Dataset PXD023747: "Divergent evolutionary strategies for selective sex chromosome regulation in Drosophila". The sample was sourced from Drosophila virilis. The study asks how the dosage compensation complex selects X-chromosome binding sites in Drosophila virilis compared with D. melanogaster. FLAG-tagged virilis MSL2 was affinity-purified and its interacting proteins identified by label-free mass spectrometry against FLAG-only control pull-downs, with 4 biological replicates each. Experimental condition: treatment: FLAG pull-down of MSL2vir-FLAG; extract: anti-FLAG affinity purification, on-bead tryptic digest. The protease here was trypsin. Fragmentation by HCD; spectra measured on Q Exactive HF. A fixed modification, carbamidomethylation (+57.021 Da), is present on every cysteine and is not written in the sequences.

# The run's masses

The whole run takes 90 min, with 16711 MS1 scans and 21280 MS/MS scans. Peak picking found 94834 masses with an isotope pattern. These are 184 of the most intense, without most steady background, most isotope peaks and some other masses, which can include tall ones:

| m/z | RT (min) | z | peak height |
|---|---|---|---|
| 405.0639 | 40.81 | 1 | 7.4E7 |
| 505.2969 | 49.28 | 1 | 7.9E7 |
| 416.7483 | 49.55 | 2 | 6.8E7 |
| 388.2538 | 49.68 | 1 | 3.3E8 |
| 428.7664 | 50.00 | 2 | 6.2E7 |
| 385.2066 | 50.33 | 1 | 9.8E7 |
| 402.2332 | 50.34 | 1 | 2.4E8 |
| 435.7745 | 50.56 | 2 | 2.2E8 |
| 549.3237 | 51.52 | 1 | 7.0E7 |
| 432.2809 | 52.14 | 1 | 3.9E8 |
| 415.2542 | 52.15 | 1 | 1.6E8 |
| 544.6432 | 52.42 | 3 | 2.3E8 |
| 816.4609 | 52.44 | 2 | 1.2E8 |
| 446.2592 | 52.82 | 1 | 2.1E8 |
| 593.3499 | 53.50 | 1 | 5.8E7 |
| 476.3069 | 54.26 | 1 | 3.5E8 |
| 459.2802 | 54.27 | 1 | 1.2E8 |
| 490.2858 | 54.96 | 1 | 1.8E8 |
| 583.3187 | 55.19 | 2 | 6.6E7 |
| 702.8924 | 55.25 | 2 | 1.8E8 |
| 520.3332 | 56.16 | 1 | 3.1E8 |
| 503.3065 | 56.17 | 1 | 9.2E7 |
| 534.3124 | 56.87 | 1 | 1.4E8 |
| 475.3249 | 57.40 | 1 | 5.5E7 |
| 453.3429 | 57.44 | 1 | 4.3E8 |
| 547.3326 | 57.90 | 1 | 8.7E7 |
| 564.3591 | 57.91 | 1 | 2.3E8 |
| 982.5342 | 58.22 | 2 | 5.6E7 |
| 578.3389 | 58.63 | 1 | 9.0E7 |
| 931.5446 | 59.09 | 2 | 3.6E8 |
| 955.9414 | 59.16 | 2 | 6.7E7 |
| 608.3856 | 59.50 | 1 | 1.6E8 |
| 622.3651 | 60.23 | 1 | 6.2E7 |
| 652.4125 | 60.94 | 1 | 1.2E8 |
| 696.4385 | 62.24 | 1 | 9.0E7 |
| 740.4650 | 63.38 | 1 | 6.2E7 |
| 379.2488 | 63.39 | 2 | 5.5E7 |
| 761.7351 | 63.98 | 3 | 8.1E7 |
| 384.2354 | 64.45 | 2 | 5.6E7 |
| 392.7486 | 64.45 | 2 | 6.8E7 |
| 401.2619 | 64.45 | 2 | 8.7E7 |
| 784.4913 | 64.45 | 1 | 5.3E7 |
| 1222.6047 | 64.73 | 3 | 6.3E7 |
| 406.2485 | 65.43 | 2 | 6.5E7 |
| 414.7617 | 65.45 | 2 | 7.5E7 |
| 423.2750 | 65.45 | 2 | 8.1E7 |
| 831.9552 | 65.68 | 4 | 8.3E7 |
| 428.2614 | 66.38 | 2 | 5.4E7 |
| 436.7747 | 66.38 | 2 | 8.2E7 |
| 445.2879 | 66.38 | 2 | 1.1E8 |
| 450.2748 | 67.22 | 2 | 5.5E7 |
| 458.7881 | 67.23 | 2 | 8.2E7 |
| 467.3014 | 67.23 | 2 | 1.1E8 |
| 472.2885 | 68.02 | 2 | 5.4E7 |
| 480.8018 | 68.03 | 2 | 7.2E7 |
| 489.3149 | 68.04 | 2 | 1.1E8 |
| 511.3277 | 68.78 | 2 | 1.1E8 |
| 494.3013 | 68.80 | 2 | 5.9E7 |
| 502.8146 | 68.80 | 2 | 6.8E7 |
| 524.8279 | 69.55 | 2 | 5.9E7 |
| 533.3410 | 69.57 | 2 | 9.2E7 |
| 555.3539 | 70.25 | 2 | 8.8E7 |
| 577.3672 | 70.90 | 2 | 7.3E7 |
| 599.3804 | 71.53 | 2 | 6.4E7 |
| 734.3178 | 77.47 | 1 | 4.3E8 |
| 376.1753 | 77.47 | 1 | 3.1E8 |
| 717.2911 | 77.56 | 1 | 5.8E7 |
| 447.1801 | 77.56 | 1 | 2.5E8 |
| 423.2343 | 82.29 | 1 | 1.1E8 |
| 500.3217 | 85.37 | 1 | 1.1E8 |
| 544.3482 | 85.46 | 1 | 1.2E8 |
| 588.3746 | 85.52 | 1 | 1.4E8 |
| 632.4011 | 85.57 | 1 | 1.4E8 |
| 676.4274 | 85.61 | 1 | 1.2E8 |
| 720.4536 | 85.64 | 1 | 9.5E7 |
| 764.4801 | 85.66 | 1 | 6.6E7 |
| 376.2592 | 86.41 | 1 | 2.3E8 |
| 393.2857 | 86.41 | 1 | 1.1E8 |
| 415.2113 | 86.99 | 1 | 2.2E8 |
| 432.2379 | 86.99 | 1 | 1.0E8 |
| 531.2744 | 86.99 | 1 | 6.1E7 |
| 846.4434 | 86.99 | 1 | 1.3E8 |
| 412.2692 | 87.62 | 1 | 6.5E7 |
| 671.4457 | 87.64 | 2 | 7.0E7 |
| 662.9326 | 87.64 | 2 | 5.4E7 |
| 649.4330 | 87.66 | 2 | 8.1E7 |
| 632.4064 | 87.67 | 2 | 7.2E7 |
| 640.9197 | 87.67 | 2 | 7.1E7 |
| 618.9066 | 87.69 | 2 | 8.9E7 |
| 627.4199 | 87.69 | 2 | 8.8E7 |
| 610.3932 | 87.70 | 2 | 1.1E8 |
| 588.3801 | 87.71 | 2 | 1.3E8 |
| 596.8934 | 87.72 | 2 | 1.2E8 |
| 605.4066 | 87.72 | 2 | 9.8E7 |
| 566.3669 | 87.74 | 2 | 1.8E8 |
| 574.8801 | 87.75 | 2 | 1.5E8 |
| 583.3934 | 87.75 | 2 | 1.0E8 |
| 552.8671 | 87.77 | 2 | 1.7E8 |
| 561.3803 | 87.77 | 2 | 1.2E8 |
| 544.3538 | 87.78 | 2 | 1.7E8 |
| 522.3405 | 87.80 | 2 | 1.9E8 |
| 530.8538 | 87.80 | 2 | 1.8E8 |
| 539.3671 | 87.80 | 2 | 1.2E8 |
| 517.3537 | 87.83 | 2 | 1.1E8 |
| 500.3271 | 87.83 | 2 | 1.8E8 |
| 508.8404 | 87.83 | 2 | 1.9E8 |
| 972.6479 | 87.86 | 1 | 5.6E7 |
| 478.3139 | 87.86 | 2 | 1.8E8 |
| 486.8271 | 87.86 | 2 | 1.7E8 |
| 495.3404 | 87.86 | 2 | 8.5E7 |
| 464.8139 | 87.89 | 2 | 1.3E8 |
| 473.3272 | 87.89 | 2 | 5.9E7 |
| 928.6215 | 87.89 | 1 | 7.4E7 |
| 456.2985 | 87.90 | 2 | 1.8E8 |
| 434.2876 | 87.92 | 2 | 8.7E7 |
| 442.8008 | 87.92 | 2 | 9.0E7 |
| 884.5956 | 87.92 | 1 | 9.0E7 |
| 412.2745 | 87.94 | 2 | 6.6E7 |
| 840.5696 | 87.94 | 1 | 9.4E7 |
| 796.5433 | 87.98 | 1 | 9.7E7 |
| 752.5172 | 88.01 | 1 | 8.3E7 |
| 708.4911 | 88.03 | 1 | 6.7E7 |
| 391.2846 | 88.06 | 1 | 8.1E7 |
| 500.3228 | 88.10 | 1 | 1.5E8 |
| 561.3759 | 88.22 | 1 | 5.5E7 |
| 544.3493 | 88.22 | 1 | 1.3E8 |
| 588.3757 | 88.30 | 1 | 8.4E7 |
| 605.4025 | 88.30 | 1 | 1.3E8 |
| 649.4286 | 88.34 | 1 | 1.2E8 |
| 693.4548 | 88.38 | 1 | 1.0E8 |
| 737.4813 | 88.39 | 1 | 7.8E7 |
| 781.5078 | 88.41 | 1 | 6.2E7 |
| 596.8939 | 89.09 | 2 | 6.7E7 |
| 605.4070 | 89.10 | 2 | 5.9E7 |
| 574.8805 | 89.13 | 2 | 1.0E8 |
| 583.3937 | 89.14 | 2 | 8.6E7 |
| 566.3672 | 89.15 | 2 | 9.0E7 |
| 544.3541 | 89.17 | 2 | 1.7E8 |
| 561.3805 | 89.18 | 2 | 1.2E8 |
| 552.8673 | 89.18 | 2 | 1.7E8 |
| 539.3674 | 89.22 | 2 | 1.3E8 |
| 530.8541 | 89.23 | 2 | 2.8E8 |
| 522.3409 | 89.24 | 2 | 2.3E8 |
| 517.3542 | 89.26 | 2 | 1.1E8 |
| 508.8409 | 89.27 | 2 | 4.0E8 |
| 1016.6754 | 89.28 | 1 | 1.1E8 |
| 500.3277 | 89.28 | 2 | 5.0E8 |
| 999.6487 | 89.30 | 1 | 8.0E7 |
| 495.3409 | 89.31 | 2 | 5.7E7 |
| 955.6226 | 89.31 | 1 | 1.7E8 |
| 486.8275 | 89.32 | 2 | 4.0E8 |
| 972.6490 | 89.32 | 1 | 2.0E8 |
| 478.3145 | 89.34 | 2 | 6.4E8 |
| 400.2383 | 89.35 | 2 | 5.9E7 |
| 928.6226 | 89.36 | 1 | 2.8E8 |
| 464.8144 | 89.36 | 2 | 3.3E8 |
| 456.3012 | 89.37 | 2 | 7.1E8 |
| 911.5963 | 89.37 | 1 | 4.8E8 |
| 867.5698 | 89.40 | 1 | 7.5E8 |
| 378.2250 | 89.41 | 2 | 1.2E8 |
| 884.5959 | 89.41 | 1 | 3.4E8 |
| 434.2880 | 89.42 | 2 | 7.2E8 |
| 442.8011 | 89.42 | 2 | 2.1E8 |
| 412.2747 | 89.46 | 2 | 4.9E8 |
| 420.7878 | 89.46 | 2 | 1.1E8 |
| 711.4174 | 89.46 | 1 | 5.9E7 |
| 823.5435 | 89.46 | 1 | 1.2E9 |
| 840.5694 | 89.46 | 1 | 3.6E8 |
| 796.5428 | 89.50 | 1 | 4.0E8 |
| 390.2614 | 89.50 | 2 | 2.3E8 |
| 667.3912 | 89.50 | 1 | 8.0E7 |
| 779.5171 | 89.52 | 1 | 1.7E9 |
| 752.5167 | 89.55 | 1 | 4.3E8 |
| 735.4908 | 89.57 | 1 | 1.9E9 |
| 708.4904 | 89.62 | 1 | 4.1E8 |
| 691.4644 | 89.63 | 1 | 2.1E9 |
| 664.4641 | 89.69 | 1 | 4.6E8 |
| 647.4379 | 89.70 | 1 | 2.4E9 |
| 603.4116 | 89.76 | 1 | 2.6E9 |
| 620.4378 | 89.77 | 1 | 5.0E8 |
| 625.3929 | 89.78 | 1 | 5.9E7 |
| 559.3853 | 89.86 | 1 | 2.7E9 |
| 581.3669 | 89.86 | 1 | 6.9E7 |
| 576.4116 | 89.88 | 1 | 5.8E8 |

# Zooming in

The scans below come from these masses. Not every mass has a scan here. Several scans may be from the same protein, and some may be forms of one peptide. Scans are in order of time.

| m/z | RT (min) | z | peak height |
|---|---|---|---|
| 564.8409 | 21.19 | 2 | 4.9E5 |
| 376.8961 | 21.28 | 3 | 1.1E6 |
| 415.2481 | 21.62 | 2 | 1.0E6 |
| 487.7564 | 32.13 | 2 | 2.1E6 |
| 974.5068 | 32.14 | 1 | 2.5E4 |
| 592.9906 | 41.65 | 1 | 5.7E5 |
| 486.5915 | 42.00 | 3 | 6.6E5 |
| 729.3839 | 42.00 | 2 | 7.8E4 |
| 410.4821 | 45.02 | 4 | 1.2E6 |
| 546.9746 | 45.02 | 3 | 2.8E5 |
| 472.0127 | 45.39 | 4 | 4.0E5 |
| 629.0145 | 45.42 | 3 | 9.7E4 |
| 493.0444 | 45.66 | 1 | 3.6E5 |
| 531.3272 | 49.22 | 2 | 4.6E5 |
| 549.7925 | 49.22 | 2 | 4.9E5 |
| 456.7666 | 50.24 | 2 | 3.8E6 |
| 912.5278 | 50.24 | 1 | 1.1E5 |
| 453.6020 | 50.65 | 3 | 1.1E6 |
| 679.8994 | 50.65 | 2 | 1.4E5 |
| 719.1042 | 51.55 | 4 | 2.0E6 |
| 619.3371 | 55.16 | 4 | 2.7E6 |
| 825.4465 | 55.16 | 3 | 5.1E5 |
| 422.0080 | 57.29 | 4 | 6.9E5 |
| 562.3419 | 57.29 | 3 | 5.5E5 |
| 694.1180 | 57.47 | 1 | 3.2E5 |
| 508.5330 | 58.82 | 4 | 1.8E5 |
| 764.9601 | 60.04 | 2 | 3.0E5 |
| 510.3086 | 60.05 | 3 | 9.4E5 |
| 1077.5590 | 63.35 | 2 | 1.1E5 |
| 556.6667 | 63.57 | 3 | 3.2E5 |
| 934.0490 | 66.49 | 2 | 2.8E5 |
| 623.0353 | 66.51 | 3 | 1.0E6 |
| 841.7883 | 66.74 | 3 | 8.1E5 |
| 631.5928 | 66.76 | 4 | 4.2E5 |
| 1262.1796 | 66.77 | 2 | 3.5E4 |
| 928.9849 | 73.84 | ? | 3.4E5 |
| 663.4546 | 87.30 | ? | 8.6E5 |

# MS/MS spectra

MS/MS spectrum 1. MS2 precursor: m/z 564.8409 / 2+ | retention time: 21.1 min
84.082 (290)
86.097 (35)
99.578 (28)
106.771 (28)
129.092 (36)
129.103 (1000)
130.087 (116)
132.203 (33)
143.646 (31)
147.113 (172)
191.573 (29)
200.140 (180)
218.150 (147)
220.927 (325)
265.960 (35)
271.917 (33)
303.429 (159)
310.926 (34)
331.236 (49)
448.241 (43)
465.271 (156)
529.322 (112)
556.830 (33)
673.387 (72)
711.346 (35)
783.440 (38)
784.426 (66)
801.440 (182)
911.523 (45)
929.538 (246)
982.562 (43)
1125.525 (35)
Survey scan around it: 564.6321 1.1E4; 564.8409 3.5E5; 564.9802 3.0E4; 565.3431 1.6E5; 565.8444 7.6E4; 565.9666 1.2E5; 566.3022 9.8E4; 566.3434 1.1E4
ID: AKKQNVELAK
Est. probability: 0.99
Source protein: Large ribosomal subunit protein uL4 C-terminal domain-containing protein (Dvir\GJ10395, B4M6G6)
Interpreted peaks:
y1-H2O 129.103
Imm-K-NH3 84.082
y8 929.538
y7 801.440
b2 200.140
y1 147.113
y8++ 465.271
y2 218.150
y1-NH3 130.087
y9++ 529.322
y6 673.387
y7-NH3 784.426
y3 331.236
b8 911.523
b9 982.562
y7-H2O 783.440
Imm-L/I 86.097

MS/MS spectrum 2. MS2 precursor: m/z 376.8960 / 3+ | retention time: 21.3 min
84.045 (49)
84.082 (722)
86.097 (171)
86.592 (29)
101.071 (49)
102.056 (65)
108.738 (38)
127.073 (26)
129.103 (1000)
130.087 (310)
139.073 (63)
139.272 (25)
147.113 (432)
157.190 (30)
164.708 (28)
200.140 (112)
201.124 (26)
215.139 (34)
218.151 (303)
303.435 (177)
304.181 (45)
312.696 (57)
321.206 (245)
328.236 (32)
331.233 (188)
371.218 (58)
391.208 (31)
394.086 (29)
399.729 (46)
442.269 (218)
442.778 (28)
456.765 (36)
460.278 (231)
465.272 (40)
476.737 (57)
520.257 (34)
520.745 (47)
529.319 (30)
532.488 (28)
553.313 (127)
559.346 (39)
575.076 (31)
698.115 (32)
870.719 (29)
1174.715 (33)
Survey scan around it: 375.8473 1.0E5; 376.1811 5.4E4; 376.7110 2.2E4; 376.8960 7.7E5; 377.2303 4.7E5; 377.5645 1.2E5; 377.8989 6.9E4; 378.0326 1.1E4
The same neutral mass as scan 1, at another charge and at about the same time. Recurring here: scan 1's b2, y1, y2, y3, y8++ and y9++.
ID: AKKQNVELAK
Est. probability: 0.99
Source protein: Large ribosomal subunit protein uL4 C-terminal domain-containing protein (Dvir\GJ10395, B4M6G6)
Interpreted peaks:
y1-H2O 129.103
Imm-K-NH3 84.082
y1 147.113
y1-NH3 130.087
y2 218.151
y4 460.278
y4-H2O 442.269
y3 331.233
Imm-L/I 86.097
b5-NH3 553.313
b2 200.140
Imm-E 102.056
precursor-NH3+++ 371.218
Imm-E-H2O 84.045
Imm-Q 101.071
b7++ 399.729
y8++ 465.272
y5 559.346
y8-NH3++ 456.765
b3 328.236
y9++ 529.319
y2-NH3 201.124

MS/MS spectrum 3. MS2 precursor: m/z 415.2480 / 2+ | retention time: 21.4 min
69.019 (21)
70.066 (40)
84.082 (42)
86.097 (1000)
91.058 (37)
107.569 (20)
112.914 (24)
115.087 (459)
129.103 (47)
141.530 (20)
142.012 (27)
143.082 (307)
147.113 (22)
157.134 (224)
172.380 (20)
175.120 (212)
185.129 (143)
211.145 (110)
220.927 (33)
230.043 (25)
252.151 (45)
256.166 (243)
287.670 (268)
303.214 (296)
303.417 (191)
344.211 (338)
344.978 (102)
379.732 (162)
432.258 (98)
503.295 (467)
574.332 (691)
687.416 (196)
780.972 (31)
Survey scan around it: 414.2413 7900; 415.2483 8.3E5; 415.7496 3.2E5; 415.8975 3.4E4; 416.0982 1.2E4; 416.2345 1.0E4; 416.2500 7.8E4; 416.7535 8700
ID: AALAAEKR
Est. probability: 0.99
Source protein: Large ribosomal subunit protein uL4 C-terminal domain-containing protein (Dvir\GJ10395, B4M6G6)
Interpreted peaks:
Imm-L/I 86.097
y5 574.332
y4 503.295
a2 115.087
y6++ 344.211
b2 143.082
y2 303.214
y5++ 287.670
b3 256.166
internal-AL-CO 157.134
y1 175.120
y6 687.416
y7++ 379.732
internal-AL 185.129
y3 432.258
y4++ 252.151
Imm-K-NH3 84.082

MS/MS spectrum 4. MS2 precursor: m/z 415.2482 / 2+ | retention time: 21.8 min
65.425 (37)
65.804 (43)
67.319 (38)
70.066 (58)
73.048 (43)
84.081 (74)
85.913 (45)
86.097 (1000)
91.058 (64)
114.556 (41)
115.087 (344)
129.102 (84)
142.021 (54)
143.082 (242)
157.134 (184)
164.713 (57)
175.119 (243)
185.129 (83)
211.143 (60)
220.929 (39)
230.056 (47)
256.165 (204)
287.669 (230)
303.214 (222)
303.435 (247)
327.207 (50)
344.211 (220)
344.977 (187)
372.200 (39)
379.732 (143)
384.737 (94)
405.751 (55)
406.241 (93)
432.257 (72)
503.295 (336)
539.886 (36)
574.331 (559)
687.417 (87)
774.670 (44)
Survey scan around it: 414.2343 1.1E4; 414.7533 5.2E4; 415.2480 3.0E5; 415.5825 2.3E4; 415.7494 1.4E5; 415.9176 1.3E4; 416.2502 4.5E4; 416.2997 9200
The same precursor as scan 3 and at about the same time. The peaks in common include that scan's y2, y3, y4, y5, y5++, y6, y6++ and y7++.
ID: AALAAEKR
Est. probability: 0.99
Source protein: Large ribosomal subunit protein uL4 C-terminal domain-containing protein (Dvir\GJ10395, B4M6G6)
Interpreted peaks:
Imm-L/I 86.097
y5 574.331
a2 115.087
y4 503.295
y1 175.119
b2 143.082
y5++ 287.669
y2 303.214
y6++ 344.211
b3 256.165
internal-AL-CO 157.134
y7++ 379.732
precursor-H2O++ 406.241
y6 687.417
internal-AL 185.129
Imm-K-NH3 84.081
y3 432.257
b4 327.207

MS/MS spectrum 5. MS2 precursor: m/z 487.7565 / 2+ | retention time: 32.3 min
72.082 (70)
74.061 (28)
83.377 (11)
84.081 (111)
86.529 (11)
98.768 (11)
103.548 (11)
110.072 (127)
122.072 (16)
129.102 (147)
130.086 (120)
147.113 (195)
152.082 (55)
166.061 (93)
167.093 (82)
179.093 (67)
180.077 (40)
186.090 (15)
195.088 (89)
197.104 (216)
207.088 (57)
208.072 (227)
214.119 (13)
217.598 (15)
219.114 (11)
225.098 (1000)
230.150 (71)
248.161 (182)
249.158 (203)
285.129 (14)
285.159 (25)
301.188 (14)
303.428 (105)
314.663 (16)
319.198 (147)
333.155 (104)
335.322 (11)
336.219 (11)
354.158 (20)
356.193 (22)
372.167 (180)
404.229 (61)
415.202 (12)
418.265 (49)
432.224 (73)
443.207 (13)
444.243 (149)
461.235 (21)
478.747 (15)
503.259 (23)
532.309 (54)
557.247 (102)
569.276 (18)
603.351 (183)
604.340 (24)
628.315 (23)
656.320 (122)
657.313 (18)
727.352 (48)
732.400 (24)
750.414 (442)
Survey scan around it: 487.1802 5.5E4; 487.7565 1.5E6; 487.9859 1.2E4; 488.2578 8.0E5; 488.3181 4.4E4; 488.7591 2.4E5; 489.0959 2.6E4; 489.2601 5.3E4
ID: SHFANVATK
Est. probability: 0.99
Source protein: Large ribosomal subunit protein uL4 C-terminal domain-containing protein (Dvir\GJ10395, B4M6G6)
Interpreted peaks:
b2 225.098
y7 750.414
a2 197.104
y1 147.113
y6 603.351
y2 248.161
b3 372.167
y8++ 444.243
y1-H2O 129.102
y3 319.198
Imm-H 110.072
b6 656.320
y1-NH3 130.086
Imm-K-NH3 84.081
internal-FAN 333.155
b5 557.247
internal-FANV 432.224
y2-H2O 230.150
Imm-V 72.082
b2-H2O 207.088
y5 532.309
y4 418.265
b7 727.352
Imm-T 74.061
y7-H2O 732.400
internal-ANVA 356.193
b3-H2O 354.158
precursor-H2O++ 478.747
y3-H2O 301.188
internal-NV 214.119
b4 443.207
internal-FA 219.114

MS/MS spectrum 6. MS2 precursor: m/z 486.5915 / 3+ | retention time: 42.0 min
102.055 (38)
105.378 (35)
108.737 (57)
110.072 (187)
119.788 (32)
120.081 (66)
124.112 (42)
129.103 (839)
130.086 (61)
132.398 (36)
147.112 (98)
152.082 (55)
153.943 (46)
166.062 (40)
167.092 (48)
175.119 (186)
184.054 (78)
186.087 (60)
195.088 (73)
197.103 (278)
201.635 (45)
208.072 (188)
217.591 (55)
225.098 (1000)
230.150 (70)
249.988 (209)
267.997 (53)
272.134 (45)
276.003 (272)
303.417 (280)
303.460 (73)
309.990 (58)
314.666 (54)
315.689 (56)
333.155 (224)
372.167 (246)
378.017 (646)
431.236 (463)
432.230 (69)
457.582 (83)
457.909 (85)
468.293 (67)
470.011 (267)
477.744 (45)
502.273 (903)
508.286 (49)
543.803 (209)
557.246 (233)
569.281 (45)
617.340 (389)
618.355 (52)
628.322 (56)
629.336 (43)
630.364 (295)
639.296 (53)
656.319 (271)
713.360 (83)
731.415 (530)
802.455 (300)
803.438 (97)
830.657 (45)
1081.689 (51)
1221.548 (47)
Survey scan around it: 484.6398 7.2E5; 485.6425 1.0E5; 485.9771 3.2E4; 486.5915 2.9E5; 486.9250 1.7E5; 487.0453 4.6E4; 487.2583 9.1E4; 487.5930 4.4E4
Relative to scan 5, this peptide measures about 483.25 Da heavier. Shared peaks include that scan's b2, b3, b5 and b6. Shifted by that mass: scan 5's y1 to 630.364 (y6 here), y2 to 731.415 (y7 here), y3 to 802.455 (y8 here).
ID: SHFANVATKAAANR
Est. probability: 0.99
Source protein: Large ribosomal subunit protein uL4 C-terminal domain-containing protein (Dvir\GJ10395, B4M6G6)
Interpreted peaks:
b2 225.098
y5 502.273
y7 731.415
y4 431.236
y12++ 617.340
y8 802.455
y6 630.364
a2 197.103
b6 656.319
b3 372.167
b5 557.246
internal-FAN 333.155
y11++ 543.803
Imm-H 110.072
y1 175.119
y13+++ 457.582
internal-TK 230.150
Imm-F 120.081
internal-AN 186.087
a6 628.322
y6++ 315.689
y10++ 508.286
y2-NH3 272.134

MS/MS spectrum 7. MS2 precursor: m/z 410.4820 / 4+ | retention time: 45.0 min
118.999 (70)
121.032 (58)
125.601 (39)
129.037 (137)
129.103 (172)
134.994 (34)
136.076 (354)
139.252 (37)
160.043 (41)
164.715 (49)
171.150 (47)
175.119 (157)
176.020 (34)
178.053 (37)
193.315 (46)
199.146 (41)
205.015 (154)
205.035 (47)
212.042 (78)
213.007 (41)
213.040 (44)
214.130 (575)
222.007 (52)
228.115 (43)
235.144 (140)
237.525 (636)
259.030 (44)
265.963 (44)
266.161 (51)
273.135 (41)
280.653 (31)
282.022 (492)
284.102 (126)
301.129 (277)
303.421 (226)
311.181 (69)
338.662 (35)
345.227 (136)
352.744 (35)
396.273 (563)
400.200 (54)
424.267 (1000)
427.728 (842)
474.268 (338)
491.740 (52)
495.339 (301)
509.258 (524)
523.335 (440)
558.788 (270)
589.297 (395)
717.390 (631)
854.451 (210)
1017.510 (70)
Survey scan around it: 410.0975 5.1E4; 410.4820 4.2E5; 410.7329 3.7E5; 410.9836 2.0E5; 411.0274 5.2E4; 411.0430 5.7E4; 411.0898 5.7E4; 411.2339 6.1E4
ID: RGPLVVYHKDEGLR
Est. probability: 0.99
Source protein: Large ribosomal subunit protein uL4 C-terminal domain-containing protein (Dvir\GJ10395, B4M6G6)
Interpreted peaks:
b4 424.267
y7++ 427.728
y6 717.390
b2 214.130
a4 396.273
y8++ 509.258
b5 523.335
y5 589.297
Imm-Y 136.076
y4 474.268
a5 495.339
internal-YH 301.129
y9++ 558.788
y7 854.451
y1 175.119
y3 345.227
y8 1017.510
b3 311.181
internal-VYH 400.200
internal-HK 266.161
internal-VV-CO 171.150
internal-YH-CO 273.135
internal-VV 199.146

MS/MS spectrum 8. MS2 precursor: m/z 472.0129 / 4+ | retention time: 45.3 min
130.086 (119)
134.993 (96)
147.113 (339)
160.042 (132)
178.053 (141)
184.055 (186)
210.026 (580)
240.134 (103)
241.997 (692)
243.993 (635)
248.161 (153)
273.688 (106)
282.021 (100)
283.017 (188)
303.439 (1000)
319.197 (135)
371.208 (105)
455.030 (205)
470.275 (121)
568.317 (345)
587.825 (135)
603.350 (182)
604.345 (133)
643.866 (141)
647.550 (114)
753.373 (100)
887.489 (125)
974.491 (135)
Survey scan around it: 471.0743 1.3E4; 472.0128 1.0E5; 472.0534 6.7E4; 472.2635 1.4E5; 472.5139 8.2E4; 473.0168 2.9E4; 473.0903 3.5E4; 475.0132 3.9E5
Relative to scan 5, this peptide measures about 910.52 Da heavier. The peaks in common include scan 5's y1, y2, y3 and y6.
ID: KQNVELAKSHFANVATK
Est. probability: 0.99
Source protein: Large ribosomal subunit protein uL4 C-terminal domain-containing protein (Dvir\GJ10395, B4M6G6)
Interpreted peaks:
b10++ 568.317
y1 147.113
y6 603.350
y2 248.161
y12++ 643.866
y3 319.197
y8 887.489
b4 470.275
y1-NH3 130.086
b3 371.208
b2-NH3 240.134

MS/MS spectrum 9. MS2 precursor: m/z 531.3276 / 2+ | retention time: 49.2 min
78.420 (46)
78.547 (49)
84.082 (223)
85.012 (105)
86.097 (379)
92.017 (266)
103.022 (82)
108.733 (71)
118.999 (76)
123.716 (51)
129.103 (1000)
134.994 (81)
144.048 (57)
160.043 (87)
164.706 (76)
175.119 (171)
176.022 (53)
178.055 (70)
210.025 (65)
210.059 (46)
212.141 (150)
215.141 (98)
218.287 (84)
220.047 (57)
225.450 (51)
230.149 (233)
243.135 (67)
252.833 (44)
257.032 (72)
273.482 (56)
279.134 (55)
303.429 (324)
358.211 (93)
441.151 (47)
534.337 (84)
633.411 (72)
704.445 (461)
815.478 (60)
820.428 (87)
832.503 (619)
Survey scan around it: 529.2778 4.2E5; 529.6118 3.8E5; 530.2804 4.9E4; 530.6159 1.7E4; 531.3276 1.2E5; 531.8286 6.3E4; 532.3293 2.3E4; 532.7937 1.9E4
ID: TKQAVVFLR
Est. probability: 0.99
Source protein: Large ribosomal subunit protein uL4 C-terminal domain-containing protein (Dvir\GJ10395, B4M6G6)
Interpreted peaks:
y7 832.503
y6 704.445
Imm-L/I 86.097
b2 230.149
Imm-K-NH3 84.082
y1 175.119
b2-H2O 212.141
b3 358.211
y4 534.337
y5 633.411
y7-NH3 815.478

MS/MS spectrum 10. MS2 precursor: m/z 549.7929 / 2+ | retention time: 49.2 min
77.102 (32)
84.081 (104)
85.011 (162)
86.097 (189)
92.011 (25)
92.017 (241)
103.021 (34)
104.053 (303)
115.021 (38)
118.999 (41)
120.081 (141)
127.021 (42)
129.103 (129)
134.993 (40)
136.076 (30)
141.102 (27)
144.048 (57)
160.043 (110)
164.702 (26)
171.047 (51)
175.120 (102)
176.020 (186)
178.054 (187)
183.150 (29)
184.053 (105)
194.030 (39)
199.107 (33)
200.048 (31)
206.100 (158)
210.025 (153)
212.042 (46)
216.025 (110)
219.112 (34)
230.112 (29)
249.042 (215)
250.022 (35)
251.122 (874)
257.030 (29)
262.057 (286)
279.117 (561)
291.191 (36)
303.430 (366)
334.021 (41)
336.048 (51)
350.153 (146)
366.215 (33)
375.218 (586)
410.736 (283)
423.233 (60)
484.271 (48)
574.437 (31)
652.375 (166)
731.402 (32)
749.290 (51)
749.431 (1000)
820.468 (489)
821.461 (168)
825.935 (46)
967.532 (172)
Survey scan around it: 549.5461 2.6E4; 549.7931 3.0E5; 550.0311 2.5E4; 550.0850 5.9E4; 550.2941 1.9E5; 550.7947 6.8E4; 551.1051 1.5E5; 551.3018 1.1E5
ID: MFAPTKTFR
Est. probability: 0.99
Source protein: Large ribosomal subunit protein uL4 C-terminal domain-containing protein (Dvir\GJ10395, B4M6G6)
Interpreted peaks:
y6 749.431
a2 251.122
y6++ 375.218
b2 279.117
y7 820.468
Imm-M 104.053
y7++ 410.736
y8 967.532
y5 652.375
b3 350.153
Imm-F 120.081
Imm-K-NH3 84.081
y1 175.120
y3 423.233
y8++ 484.271
internal-FA 219.112
y6-H2O++ 366.215
internal-PT 199.107

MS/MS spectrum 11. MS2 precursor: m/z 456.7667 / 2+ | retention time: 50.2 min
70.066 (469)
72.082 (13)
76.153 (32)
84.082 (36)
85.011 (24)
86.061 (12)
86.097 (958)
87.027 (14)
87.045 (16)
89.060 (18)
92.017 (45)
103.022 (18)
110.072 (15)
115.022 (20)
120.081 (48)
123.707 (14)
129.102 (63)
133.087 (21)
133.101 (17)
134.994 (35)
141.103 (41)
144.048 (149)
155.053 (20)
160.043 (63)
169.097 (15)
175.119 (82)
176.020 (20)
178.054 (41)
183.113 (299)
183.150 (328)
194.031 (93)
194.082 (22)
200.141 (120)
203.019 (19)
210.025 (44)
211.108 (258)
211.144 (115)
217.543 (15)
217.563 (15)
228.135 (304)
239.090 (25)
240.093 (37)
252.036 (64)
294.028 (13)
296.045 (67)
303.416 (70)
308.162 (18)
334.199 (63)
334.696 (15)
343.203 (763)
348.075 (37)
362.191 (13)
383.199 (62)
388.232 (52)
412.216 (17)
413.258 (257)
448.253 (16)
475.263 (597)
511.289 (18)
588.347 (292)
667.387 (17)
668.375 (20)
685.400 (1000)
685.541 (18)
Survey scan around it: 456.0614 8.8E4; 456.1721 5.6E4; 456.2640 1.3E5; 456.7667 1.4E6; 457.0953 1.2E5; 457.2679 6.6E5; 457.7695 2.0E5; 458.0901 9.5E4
ID: LNPLSNVR
Est. probability: 0.99
Source protein: Large ribosomal subunit protein uL4 C-terminal domain-containing protein (Dvir\GJ10395, B4M6G6)
Interpreted peaks:
y6 685.400
Imm-L/I 86.097
y6++ 343.203
y4 475.263
Imm-P 70.066
internal-PL-CO 183.150
b2 228.135
y5 588.347
b2-NH3 211.108
a2 200.141
internal-PL 211.144
y1 175.119
y6-H2O++ 334.199
y3 388.232
y6-NH3 668.375
internal-PLSNV 511.289
b3-NH3 308.162
internal-NPLS 412.216
y6-H2O 667.387
precursor-NH3++ 448.253
Imm-V 72.082

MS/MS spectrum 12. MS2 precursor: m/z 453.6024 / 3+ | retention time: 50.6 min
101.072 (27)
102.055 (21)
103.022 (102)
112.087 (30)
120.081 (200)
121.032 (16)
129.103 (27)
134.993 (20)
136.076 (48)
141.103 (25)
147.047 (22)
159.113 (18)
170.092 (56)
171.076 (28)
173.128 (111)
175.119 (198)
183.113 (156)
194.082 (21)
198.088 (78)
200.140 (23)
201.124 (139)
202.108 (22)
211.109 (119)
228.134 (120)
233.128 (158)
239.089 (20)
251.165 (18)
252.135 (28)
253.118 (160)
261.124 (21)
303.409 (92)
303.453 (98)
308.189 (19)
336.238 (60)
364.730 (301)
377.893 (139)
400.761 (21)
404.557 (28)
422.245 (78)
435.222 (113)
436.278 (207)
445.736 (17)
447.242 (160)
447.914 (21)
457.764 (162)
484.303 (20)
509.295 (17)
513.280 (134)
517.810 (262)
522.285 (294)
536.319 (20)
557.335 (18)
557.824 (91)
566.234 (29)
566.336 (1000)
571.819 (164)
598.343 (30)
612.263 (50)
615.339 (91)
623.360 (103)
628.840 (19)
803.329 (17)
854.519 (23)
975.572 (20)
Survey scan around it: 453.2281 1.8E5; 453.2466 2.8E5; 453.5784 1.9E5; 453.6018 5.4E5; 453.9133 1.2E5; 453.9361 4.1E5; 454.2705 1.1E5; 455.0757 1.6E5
ID: LNPYAEVLKRR
Est. probability: 0.99
Source protein: Large ribosomal subunit protein uL4 C-terminal domain-containing protein (Dvir\GJ10395, B4M6G6)
Interpreted peaks:
y9++ 566.336
y8++ 517.810
y7++ 436.278
y1 175.119
y9+++ 377.893
b2 228.134
b2-NH3 211.109
y10++ 623.360
y9-NH3++ 557.824
y5++ 336.238
Imm-Y 136.076
Imm-R-NH3 112.087
a2 200.140
y7-NH3 854.519
Imm-E 102.055
y6++ 400.761
y9-H2O++ 557.335
y8-NH3++ 509.295

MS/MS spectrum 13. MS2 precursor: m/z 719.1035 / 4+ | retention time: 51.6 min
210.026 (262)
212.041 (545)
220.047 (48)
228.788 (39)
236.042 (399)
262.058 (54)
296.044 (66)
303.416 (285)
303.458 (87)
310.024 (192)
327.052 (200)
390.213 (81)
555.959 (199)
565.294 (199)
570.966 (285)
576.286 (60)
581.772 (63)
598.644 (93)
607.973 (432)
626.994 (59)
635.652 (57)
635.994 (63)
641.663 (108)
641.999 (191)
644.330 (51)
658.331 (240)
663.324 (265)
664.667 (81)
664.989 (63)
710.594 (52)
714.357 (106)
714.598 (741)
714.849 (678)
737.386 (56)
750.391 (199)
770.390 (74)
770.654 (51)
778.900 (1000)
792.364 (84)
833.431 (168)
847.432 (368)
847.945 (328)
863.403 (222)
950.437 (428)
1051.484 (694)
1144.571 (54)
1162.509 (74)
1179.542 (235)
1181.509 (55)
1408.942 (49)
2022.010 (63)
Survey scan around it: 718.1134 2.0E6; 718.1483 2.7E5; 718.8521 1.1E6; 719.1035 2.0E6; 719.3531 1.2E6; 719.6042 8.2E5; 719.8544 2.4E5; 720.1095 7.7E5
ID: RNNRQPYAVSELAGHQTSAESWGTGR picked at isotope +1
Est. probability: 0.90
Source protein: Large ribosomal subunit protein uL4 C-terminal domain-containing protein (Dvir\GJ10395, B4M6G6)
Interpreted peaks:
b14++ 778.900
precursor-NH3++++ 714.598
y10 1051.484
precursor-NH3++++ 13C 714.849
b16+++ 607.973
y9 950.437
b15++ 847.432
y6 663.324
b11++ 658.331
y11 1179.542
y8 863.403
b15+++ 565.294
b13++ 750.391
b17+++ 13C 641.999
b17+++ 641.663
precursor-H2O++++ 714.357
y7 792.364
y4 390.213
y11-NH3 1162.509
b14-NH3++ 770.390
y5 576.286

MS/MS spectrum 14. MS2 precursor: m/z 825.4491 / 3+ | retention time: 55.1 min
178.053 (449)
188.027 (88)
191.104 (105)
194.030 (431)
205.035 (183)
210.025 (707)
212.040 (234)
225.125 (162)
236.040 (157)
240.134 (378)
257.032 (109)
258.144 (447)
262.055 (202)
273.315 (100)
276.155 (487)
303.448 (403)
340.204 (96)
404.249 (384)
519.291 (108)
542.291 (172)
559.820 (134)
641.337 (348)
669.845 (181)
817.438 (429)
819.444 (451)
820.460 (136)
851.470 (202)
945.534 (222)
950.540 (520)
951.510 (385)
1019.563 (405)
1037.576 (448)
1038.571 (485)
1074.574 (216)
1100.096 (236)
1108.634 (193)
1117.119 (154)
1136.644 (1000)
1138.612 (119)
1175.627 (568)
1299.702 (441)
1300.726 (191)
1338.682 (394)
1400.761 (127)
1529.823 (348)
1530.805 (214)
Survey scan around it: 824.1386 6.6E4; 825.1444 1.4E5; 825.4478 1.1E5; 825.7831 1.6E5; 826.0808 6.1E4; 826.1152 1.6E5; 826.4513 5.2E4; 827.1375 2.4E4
ID: (+42.01)-SLGNARPLVSVYTEKNEAVKEK
Est. probability: 0.99
Source protein: Large ribosomal subunit protein uL4 C-terminal domain-containing protein (Dvir\GJ10395, B4M6G6)
Interpreted peaks:
b11 1136.644
y10 1175.627
b9 950.540
y2 276.155
b10 13C 1038.571
precursor-H2O+++ 819.444
b10 1037.576
y2-H2O 258.144
b12 1299.702
y7 817.438
b10-H2O 1019.563
y11 1338.682
y3 404.249
b6 641.337
b20++ 1100.096
y8 945.534
y9 1074.574
b8 851.470
y11++ 669.845
b2-H2O 225.125
b11-H2O++ 559.820
b13 1400.761
b10++ 519.291

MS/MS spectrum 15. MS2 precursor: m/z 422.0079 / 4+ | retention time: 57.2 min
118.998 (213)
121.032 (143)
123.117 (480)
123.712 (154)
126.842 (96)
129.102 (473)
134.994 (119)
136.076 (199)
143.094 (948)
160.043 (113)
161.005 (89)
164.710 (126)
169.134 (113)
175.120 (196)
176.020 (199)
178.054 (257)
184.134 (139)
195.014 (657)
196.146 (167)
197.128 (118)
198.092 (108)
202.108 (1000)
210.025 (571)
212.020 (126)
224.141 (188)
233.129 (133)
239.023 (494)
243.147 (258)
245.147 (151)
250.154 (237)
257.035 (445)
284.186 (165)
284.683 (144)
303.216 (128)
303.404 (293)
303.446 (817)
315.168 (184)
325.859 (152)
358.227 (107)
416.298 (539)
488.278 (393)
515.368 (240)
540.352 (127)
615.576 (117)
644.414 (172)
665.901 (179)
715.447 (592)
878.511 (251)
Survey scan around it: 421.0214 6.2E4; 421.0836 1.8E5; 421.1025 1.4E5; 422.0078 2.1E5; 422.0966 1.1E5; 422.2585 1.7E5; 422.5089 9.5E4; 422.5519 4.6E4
ID: QLIKLNPYAEVLKR
Est. probability: 0.99
Source protein: Large ribosomal subunit protein uL4 C-terminal domain-containing protein (Dvir\GJ10395, B4M6G6)
Interpreted peaks:
y6 715.447
y3 416.298
y8++ 488.278
y7 878.511
y4 515.368
Imm-Y 136.076
y1 175.120
b2-H2O 224.141
y11++ 665.901
y5 644.414
y8+++ 325.859
y2 303.216
y6++ 358.227

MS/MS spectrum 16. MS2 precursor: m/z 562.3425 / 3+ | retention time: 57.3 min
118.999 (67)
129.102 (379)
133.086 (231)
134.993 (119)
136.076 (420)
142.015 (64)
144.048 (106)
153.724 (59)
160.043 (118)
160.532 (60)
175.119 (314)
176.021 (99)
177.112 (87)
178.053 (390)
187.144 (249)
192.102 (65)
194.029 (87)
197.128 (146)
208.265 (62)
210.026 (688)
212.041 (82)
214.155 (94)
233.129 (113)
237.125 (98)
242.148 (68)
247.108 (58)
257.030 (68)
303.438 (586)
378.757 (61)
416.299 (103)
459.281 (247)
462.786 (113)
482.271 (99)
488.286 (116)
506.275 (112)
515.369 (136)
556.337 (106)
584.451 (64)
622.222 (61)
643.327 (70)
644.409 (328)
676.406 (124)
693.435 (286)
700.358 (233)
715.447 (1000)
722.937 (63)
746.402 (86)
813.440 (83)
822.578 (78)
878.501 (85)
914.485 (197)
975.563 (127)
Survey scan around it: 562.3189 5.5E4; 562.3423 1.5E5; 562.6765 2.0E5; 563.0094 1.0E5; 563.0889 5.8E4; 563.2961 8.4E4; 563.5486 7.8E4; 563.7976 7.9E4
The same neutral mass as scan 15, in a different charge state and at about the same time. Recurring here: scan 15's y1, y3, y4, y5, y6, y7 and y8++.
ID: QLIKLNPYAEVLKR
Est. probability: 0.99
Source protein: Large ribosomal subunit protein uL4 C-terminal domain-containing protein (Dvir\GJ10395, B4M6G6)
Interpreted peaks:
y6 715.447
Imm-Y 136.076
y5 644.409
y1 175.119
b6-NH3 693.435
y4 515.369
y8 975.563
y8++ 488.286
precursor-H2O+++ 556.337
y3 416.299
a2 214.155
y7 878.501
b2 242.148

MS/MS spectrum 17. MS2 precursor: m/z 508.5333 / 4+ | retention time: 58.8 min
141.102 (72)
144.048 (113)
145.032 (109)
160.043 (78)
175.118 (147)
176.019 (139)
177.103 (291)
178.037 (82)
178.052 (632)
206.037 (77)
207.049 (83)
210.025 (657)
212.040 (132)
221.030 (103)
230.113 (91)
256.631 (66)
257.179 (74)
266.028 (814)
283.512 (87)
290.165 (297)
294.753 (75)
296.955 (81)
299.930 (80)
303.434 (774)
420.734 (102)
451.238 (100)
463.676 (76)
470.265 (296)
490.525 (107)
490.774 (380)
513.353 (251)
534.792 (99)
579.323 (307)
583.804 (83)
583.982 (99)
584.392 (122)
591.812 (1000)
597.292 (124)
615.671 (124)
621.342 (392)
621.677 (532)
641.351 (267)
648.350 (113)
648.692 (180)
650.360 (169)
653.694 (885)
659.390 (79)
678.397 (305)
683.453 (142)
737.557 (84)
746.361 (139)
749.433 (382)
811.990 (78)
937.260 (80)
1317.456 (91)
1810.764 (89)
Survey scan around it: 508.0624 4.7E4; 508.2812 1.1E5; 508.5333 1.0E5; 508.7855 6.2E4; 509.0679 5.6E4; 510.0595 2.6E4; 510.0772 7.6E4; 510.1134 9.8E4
ID: APIRPDVVNEVHQLMRR picked at isotope +1
Est. probability: 0.99
Source protein: Large ribosomal subunit protein uL4 C-terminal domain-containing protein (Dvir\GJ10395, B4M6G6)
Interpreted peaks:
y9++ 591.812
y16+++ 653.694
y15+++ 13C 621.677
y15+++ 621.342
b7 749.433
y16++++ 13C 490.774
internal-PIRPD 579.323
internal-PIRPDV 678.397
y7++ 470.265
y10++ 641.351
b6 650.360
y1 175.118
y16++++ 490.525
y6++ 420.734
y8++ 534.792
a2 141.102

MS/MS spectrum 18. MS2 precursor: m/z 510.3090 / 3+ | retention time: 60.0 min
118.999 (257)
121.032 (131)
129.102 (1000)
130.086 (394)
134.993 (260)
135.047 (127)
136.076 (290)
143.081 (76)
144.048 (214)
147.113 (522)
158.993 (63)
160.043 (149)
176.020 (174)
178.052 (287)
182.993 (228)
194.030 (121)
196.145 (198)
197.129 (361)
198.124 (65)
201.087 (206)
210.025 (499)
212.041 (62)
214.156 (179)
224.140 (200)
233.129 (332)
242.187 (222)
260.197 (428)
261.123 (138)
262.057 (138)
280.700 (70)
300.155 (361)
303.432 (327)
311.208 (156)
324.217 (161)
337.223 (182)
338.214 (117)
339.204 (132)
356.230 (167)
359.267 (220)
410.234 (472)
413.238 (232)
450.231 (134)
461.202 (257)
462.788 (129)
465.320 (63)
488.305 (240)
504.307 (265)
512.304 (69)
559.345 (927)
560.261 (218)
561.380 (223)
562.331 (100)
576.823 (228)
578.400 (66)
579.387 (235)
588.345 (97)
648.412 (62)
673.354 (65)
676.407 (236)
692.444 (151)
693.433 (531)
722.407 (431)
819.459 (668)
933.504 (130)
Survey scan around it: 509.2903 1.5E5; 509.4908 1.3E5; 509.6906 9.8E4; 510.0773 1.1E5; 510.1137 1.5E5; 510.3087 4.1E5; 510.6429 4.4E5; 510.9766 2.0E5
Compared with scan 15, this peptide measures about 156.10 Da lighter. Shifted by that mass: that scan's y2 to 147.113 (y1 here), y3 to 260.197 (y2 here), y4 to 359.267 (y3 here), y5 to 488.305 (y4 here), y6 to 559.345 (y5 here).
ID: QLIKLNPYAEVLK
Est. probability: 0.99
Source protein: Large ribosomal subunit protein uL4 C-terminal domain-containing protein (Dvir\GJ10395, B4M6G6)
Interpreted peaks:
y1-H2O 129.102
y5 559.345
y7 819.459
b6-NH3 693.433
y1 147.113
y7++ 410.234
y6 722.407
y2 260.197
y1-NH3 130.086
internal-AEV 300.155
internal-PY-CO 233.129
Imm-Y 136.076
precursor-H2O+++ 504.307
internal-PYAE 461.202
y4 488.305
b5-NH3 579.387
internal-AEVL 413.238
b10-H2O++ 576.823
y2-H2O 242.187
y3 359.267
internal-AE 201.087
b2-H2O 224.140
b3-H2O 337.223
a2 214.156
internal-KLN 356.230
b6-H2O 692.444
internal-PY 261.123
y8 933.504
b9-H2O++ 512.304
b5-H2O 578.400
internal-PYAEVL 673.354
b4-H2O 465.320

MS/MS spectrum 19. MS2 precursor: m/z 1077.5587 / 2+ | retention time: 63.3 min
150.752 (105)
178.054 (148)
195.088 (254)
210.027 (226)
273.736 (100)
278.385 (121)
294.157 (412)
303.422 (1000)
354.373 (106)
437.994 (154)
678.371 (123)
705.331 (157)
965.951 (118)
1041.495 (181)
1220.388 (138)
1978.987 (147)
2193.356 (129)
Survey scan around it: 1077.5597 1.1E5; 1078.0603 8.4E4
ID: GHVIDGVSEFPLVVSDEVQK
Est. probability: 0.60
Source protein: Large ribosomal subunit protein uL4 C-terminal domain-containing protein (Dvir\GJ10395, B4M6G6), if the peptide is right
Interpreted peaks:
b3 294.157
b2 195.088
b10 1041.495
y6 705.331

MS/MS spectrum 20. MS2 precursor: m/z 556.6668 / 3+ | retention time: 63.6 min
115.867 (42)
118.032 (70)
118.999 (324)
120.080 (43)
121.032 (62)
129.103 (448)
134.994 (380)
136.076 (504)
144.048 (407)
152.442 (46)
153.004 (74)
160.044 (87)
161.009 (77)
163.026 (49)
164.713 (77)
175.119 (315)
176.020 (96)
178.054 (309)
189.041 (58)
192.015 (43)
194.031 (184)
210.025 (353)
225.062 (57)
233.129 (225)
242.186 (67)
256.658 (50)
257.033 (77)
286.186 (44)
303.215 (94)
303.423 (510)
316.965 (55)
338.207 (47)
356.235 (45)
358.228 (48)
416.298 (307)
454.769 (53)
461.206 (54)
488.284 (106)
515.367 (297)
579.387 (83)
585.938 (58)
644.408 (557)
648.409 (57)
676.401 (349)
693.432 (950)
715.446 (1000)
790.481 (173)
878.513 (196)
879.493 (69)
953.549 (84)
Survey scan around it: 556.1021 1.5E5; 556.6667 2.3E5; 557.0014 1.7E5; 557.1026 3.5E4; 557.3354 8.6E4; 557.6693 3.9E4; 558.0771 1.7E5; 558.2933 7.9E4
Relative to scan 15, the neutral mass is about 17.02 Da lighter. The peaks in common include that scan's y2, y3, y4, y5, y6, y6++, y7 and y8++.
ID: (-17.03)-QLIKLNPYAEVLKR
Est. probability: 0.99
Source protein: Large ribosomal subunit protein uL4 C-terminal domain-containing protein (Dvir\GJ10395, B4M6G6)
Interpreted peaks:
y6 715.446
b6 693.432
y5 644.408
Imm-Y 136.076
b6-NH3 676.401
y1 175.119
y3 416.298
y4 515.367
y7 878.513
b7 790.481
y8++ 488.284
y2 303.215
b8 953.549
b5 579.387
internal-IK 242.186
internal-PYAE 461.206
y6++ 358.228
b3 338.207
y2-NH3 286.186

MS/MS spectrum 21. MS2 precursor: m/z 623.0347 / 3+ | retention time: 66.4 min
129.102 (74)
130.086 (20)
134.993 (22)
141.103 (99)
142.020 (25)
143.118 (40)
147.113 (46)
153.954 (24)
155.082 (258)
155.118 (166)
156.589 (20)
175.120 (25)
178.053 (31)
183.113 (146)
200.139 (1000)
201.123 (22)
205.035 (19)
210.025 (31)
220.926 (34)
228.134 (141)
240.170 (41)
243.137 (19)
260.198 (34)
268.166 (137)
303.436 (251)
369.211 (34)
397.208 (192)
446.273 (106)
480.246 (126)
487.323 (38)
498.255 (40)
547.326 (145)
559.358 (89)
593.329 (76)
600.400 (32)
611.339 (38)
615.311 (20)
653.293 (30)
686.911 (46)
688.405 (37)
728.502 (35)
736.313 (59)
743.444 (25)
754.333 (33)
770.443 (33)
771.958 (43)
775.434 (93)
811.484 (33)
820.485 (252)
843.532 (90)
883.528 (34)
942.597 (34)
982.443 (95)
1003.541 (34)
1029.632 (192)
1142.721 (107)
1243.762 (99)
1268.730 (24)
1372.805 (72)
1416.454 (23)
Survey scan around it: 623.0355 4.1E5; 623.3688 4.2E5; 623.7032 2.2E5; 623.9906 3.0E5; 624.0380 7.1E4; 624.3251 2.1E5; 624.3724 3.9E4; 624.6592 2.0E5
ID: NIPGIETISVDKLNLLK
Est. probability: 0.99
Source protein: Large ribosomal subunit protein uL4 C-terminal domain-containing protein (Dvir\GJ10395, B4M6G6)
Interpreted peaks:
a2 200.139
internal-PG 155.082
y15++ 820.485
internal-PGIE 397.208
y9 1029.632
internal-IS-H2O 183.113
y15+++ 547.326
b2 228.134
internal-IPG 268.166
y10 1142.721
y11 1243.762
y7 843.532
y1-H2O 129.102
y12 1372.805
y1 147.113
y12++ 686.911
y14++ 771.958
internal-PGIET 498.255
y4 487.323
internal-PGIETI 611.339
y6 728.502
y2 260.198
y8 942.597
y15-H2O++ 811.484
y5 600.400
y13++ 743.444
internal-IS 201.123
y1-NH3 130.086

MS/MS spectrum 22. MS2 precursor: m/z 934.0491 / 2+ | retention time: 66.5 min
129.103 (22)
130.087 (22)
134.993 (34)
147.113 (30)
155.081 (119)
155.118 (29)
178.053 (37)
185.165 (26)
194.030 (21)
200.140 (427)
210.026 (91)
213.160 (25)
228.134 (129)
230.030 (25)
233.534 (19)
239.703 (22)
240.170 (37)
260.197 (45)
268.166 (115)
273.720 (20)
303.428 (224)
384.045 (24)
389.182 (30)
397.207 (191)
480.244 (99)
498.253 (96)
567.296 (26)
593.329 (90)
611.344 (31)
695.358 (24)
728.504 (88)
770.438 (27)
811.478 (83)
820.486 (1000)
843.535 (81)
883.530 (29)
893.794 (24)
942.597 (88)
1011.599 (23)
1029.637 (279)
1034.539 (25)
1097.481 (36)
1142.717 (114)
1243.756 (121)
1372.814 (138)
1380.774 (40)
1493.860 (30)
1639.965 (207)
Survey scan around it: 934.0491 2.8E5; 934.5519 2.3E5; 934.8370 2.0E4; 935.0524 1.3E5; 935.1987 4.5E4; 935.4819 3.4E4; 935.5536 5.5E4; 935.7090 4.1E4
The same neutral mass as scan 21, at another charge and at about the same time. Shared peaks include that scan's y6, y7, y8, y9, y10, y11, y12 and y15++.
ID: NIPGIETISVDKLNLLK
Est. probability: 0.99
Source protein: Large ribosomal subunit protein uL4 C-terminal domain-containing protein (Dvir\GJ10395, B4M6G6)
Interpreted peaks:
y15++ 820.486
a2 200.140
y9 1029.637
y15 1639.965
internal-PGIE 397.207
y12 1372.814
b2 228.134
y11 1243.756
internal-PG 155.081
internal-IPG 268.166
y10 1142.717
internal-PGIET 498.253
y6 728.504
y8 942.597
y15-H2O++ 811.478
y7 843.535
y2 260.197
b13 1380.774
internal-PGIETI 611.344
y1 147.113
y1-H2O 129.103
y1-NH3 130.087

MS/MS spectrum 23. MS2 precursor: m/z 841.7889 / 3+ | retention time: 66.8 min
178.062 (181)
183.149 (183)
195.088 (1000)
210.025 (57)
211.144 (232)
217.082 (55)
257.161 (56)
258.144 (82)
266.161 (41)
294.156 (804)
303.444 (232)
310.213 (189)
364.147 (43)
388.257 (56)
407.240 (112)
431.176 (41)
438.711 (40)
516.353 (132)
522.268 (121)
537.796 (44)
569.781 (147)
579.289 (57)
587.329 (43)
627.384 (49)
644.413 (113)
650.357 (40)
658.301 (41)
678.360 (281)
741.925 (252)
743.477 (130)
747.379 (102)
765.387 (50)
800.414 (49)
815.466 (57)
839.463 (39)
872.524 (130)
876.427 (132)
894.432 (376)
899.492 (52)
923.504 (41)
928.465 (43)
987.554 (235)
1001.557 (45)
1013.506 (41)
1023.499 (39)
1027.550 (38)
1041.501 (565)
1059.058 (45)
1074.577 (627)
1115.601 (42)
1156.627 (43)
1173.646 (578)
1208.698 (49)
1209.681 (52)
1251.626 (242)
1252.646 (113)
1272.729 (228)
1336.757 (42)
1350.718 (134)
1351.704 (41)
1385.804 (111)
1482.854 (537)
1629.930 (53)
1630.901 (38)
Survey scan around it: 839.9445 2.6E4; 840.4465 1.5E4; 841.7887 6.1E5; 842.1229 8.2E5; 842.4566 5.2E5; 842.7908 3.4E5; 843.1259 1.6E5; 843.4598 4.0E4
ID: GHVIDGVSEFPLVVSDEVQKLQK
Est. probability: 0.99
Source protein: Large ribosomal subunit protein uL4 C-terminal domain-containing protein (Dvir\GJ10395, B4M6G6)
Interpreted peaks:
b2 195.088
b3 294.156
y9 1074.577
y10 1173.646
b10 1041.501
y13 1482.854
b9 894.432
b7 678.360
y13++ 741.925
b12 1251.626
y8 987.554
internal-PL 211.144
y11 1272.729
internal-PLV 310.213
internal-PL-CO 183.149
b11++ 569.781
b13 1350.718
b9-H2O 876.427
y4 516.353
y7 872.524
y6 743.477
b5 522.268
y5 644.413
b4 407.240
y12 1385.804
b8-H2O 747.379
y2-NH3 258.144
y14++ 815.466
b6 579.289
y3 388.257
y2-H2O 257.161
internal-SE 217.082
y14 1629.930
b8 765.387
y5-NH3 627.384
y18++ 1001.557
y19++ 1059.058
y9++ 537.796
y10++ 587.329
y10-NH3 1156.627
y20++ 1115.601
a3 266.161
internal-VSDE 431.176
a10 1013.506
y16++ 923.504
b9-H2O++ 438.711
b10-H2O 1023.499

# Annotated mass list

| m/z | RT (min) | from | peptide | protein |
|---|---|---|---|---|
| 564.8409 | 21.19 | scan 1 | AKKQNVELAK | Large ribosomal subunit protein uL4 C-terminal domain-containing protein (B4M6G6) |
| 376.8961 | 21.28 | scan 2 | AKKQNVELAK | Large ribosomal subunit protein uL4 C-terminal domain-containing protein (B4M6G6) |
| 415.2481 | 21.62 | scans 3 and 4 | AALAAEKR | Large ribosomal subunit protein uL4 C-terminal domain-containing protein (B4M6G6) |
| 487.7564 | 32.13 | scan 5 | SHFANVATK | Large ribosomal subunit protein uL4 C-terminal domain-containing protein (B4M6G6) |
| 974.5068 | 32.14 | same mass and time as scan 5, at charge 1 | SHFANVATK | Large ribosomal subunit protein uL4 C-terminal domain-containing protein (B4M6G6) |
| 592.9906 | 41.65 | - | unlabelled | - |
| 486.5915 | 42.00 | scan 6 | SHFANVATKAAANR | Large ribosomal subunit protein uL4 C-terminal domain-containing protein (B4M6G6) |
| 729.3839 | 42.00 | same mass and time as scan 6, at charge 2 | SHFANVATKAAANR | Large ribosomal subunit protein uL4 C-terminal domain-containing protein (B4M6G6) |
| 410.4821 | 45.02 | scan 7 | RGPLVVYHKDEGLR | Large ribosomal subunit protein uL4 C-terminal domain-containing protein (B4M6G6) |
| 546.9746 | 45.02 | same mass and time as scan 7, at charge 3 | RGPLVVYHKDEGLR | Large ribosomal subunit protein uL4 C-terminal domain-containing protein (B4M6G6) |
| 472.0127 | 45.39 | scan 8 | KQNVELAKSHFANVATK | Large ribosomal subunit protein uL4 C-terminal domain-containing protein (B4M6G6) |
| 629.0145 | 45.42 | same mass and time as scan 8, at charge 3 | KQNVELAKSHFANVATK | Large ribosomal subunit protein uL4 C-terminal domain-containing protein (B4M6G6) |
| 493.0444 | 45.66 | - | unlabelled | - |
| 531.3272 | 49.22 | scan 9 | TKQAVVFLR | Large ribosomal subunit protein uL4 C-terminal domain-containing protein (B4M6G6) |
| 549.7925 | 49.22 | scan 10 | MFAPTKTFR | Large ribosomal subunit protein uL4 C-terminal domain-containing protein (B4M6G6) |
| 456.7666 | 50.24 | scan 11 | LNPLSNVR | Large ribosomal subunit protein uL4 C-terminal domain-containing protein (B4M6G6) |
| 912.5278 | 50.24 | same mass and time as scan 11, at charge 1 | LNPLSNVR | Large ribosomal subunit protein uL4 C-terminal domain-containing protein (B4M6G6) |
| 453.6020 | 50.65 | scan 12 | LNPYAEVLKRR | Large ribosomal subunit protein uL4 C-terminal domain-containing protein (B4M6G6) |
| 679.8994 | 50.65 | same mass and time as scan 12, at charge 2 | LNPYAEVLKRR | Large ribosomal subunit protein uL4 C-terminal domain-containing protein (B4M6G6) |
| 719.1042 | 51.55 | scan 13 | RNNRQPYAVSELAGHQTSAESWGTGR picked at isotope +1 | Large ribosomal subunit protein uL4 C-terminal domain-containing protein (B4M6G6) |
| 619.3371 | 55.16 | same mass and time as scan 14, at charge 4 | (+42.01)-SLGNARPLVSVYTEKNEAVKEK | Large ribosomal subunit protein uL4 C-terminal domain-containing protein (B4M6G6) |
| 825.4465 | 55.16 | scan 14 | (+42.01)-SLGNARPLVSVYTEKNEAVKEK | Large ribosomal subunit protein uL4 C-terminal domain-containing protein (B4M6G6) |
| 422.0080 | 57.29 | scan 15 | QLIKLNPYAEVLKR | Large ribosomal subunit protein uL4 C-terminal domain-containing protein (B4M6G6) |
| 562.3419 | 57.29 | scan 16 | QLIKLNPYAEVLKR | Large ribosomal subunit protein uL4 C-terminal domain-containing protein (B4M6G6) |
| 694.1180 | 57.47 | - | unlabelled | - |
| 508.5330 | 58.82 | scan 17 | APIRPDVVNEVHQLMRR picked at isotope +1 | Large ribosomal subunit protein uL4 C-terminal domain-containing protein (B4M6G6) |
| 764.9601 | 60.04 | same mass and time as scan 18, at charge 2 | QLIKLNPYAEVLK | Large ribosomal subunit protein uL4 C-terminal domain-containing protein (B4M6G6) |
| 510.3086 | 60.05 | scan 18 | QLIKLNPYAEVLK | Large ribosomal subunit protein uL4 C-terminal domain-containing protein (B4M6G6) |
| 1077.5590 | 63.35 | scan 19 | GHVIDGVSEFPLVVSDEVQK (uncertain) | Large ribosomal subunit protein uL4 C-terminal domain-containing protein (B4M6G6), if the peptide is right |
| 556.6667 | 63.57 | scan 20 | (-17.03)-QLIKLNPYAEVLKR | Large ribosomal subunit protein uL4 C-terminal domain-containing protein (B4M6G6) |
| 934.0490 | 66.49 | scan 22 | NIPGIETISVDKLNLLK | Large ribosomal subunit protein uL4 C-terminal domain-containing protein (B4M6G6) |
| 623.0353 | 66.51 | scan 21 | NIPGIETISVDKLNLLK | Large ribosomal subunit protein uL4 C-terminal domain-containing protein (B4M6G6) |
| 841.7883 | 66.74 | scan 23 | GHVIDGVSEFPLVVSDEVQKLQK | Large ribosomal subunit protein uL4 C-terminal domain-containing protein (B4M6G6) |
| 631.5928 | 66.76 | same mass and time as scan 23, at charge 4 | GHVIDGVSEFPLVVSDEVQKLQK | Large ribosomal subunit protein uL4 C-terminal domain-containing protein (B4M6G6) |
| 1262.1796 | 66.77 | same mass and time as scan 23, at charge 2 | GHVIDGVSEFPLVVSDEVQKLQK | Large ribosomal subunit protein uL4 C-terminal domain-containing protein (B4M6G6) |
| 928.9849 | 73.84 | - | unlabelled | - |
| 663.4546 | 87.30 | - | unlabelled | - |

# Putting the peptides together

- Scans 1, 2, 3, 4, 5, 6, 7, 8, 9, 10, 11, 12, 13, 14, 15, 16, 17, 18, 20, 21, 22 and 23: 17 peptides of Large ribosomal subunit protein uL4 C-terminal domain-containing protein (Dvir\GJ10395, B4M6G6). These scans cover residues 2-23, 33-74, 104-112, 144-175, 208-221, 226-242, 319-349 and 358-381 of its 401 residues. Scan 19 may belong here too.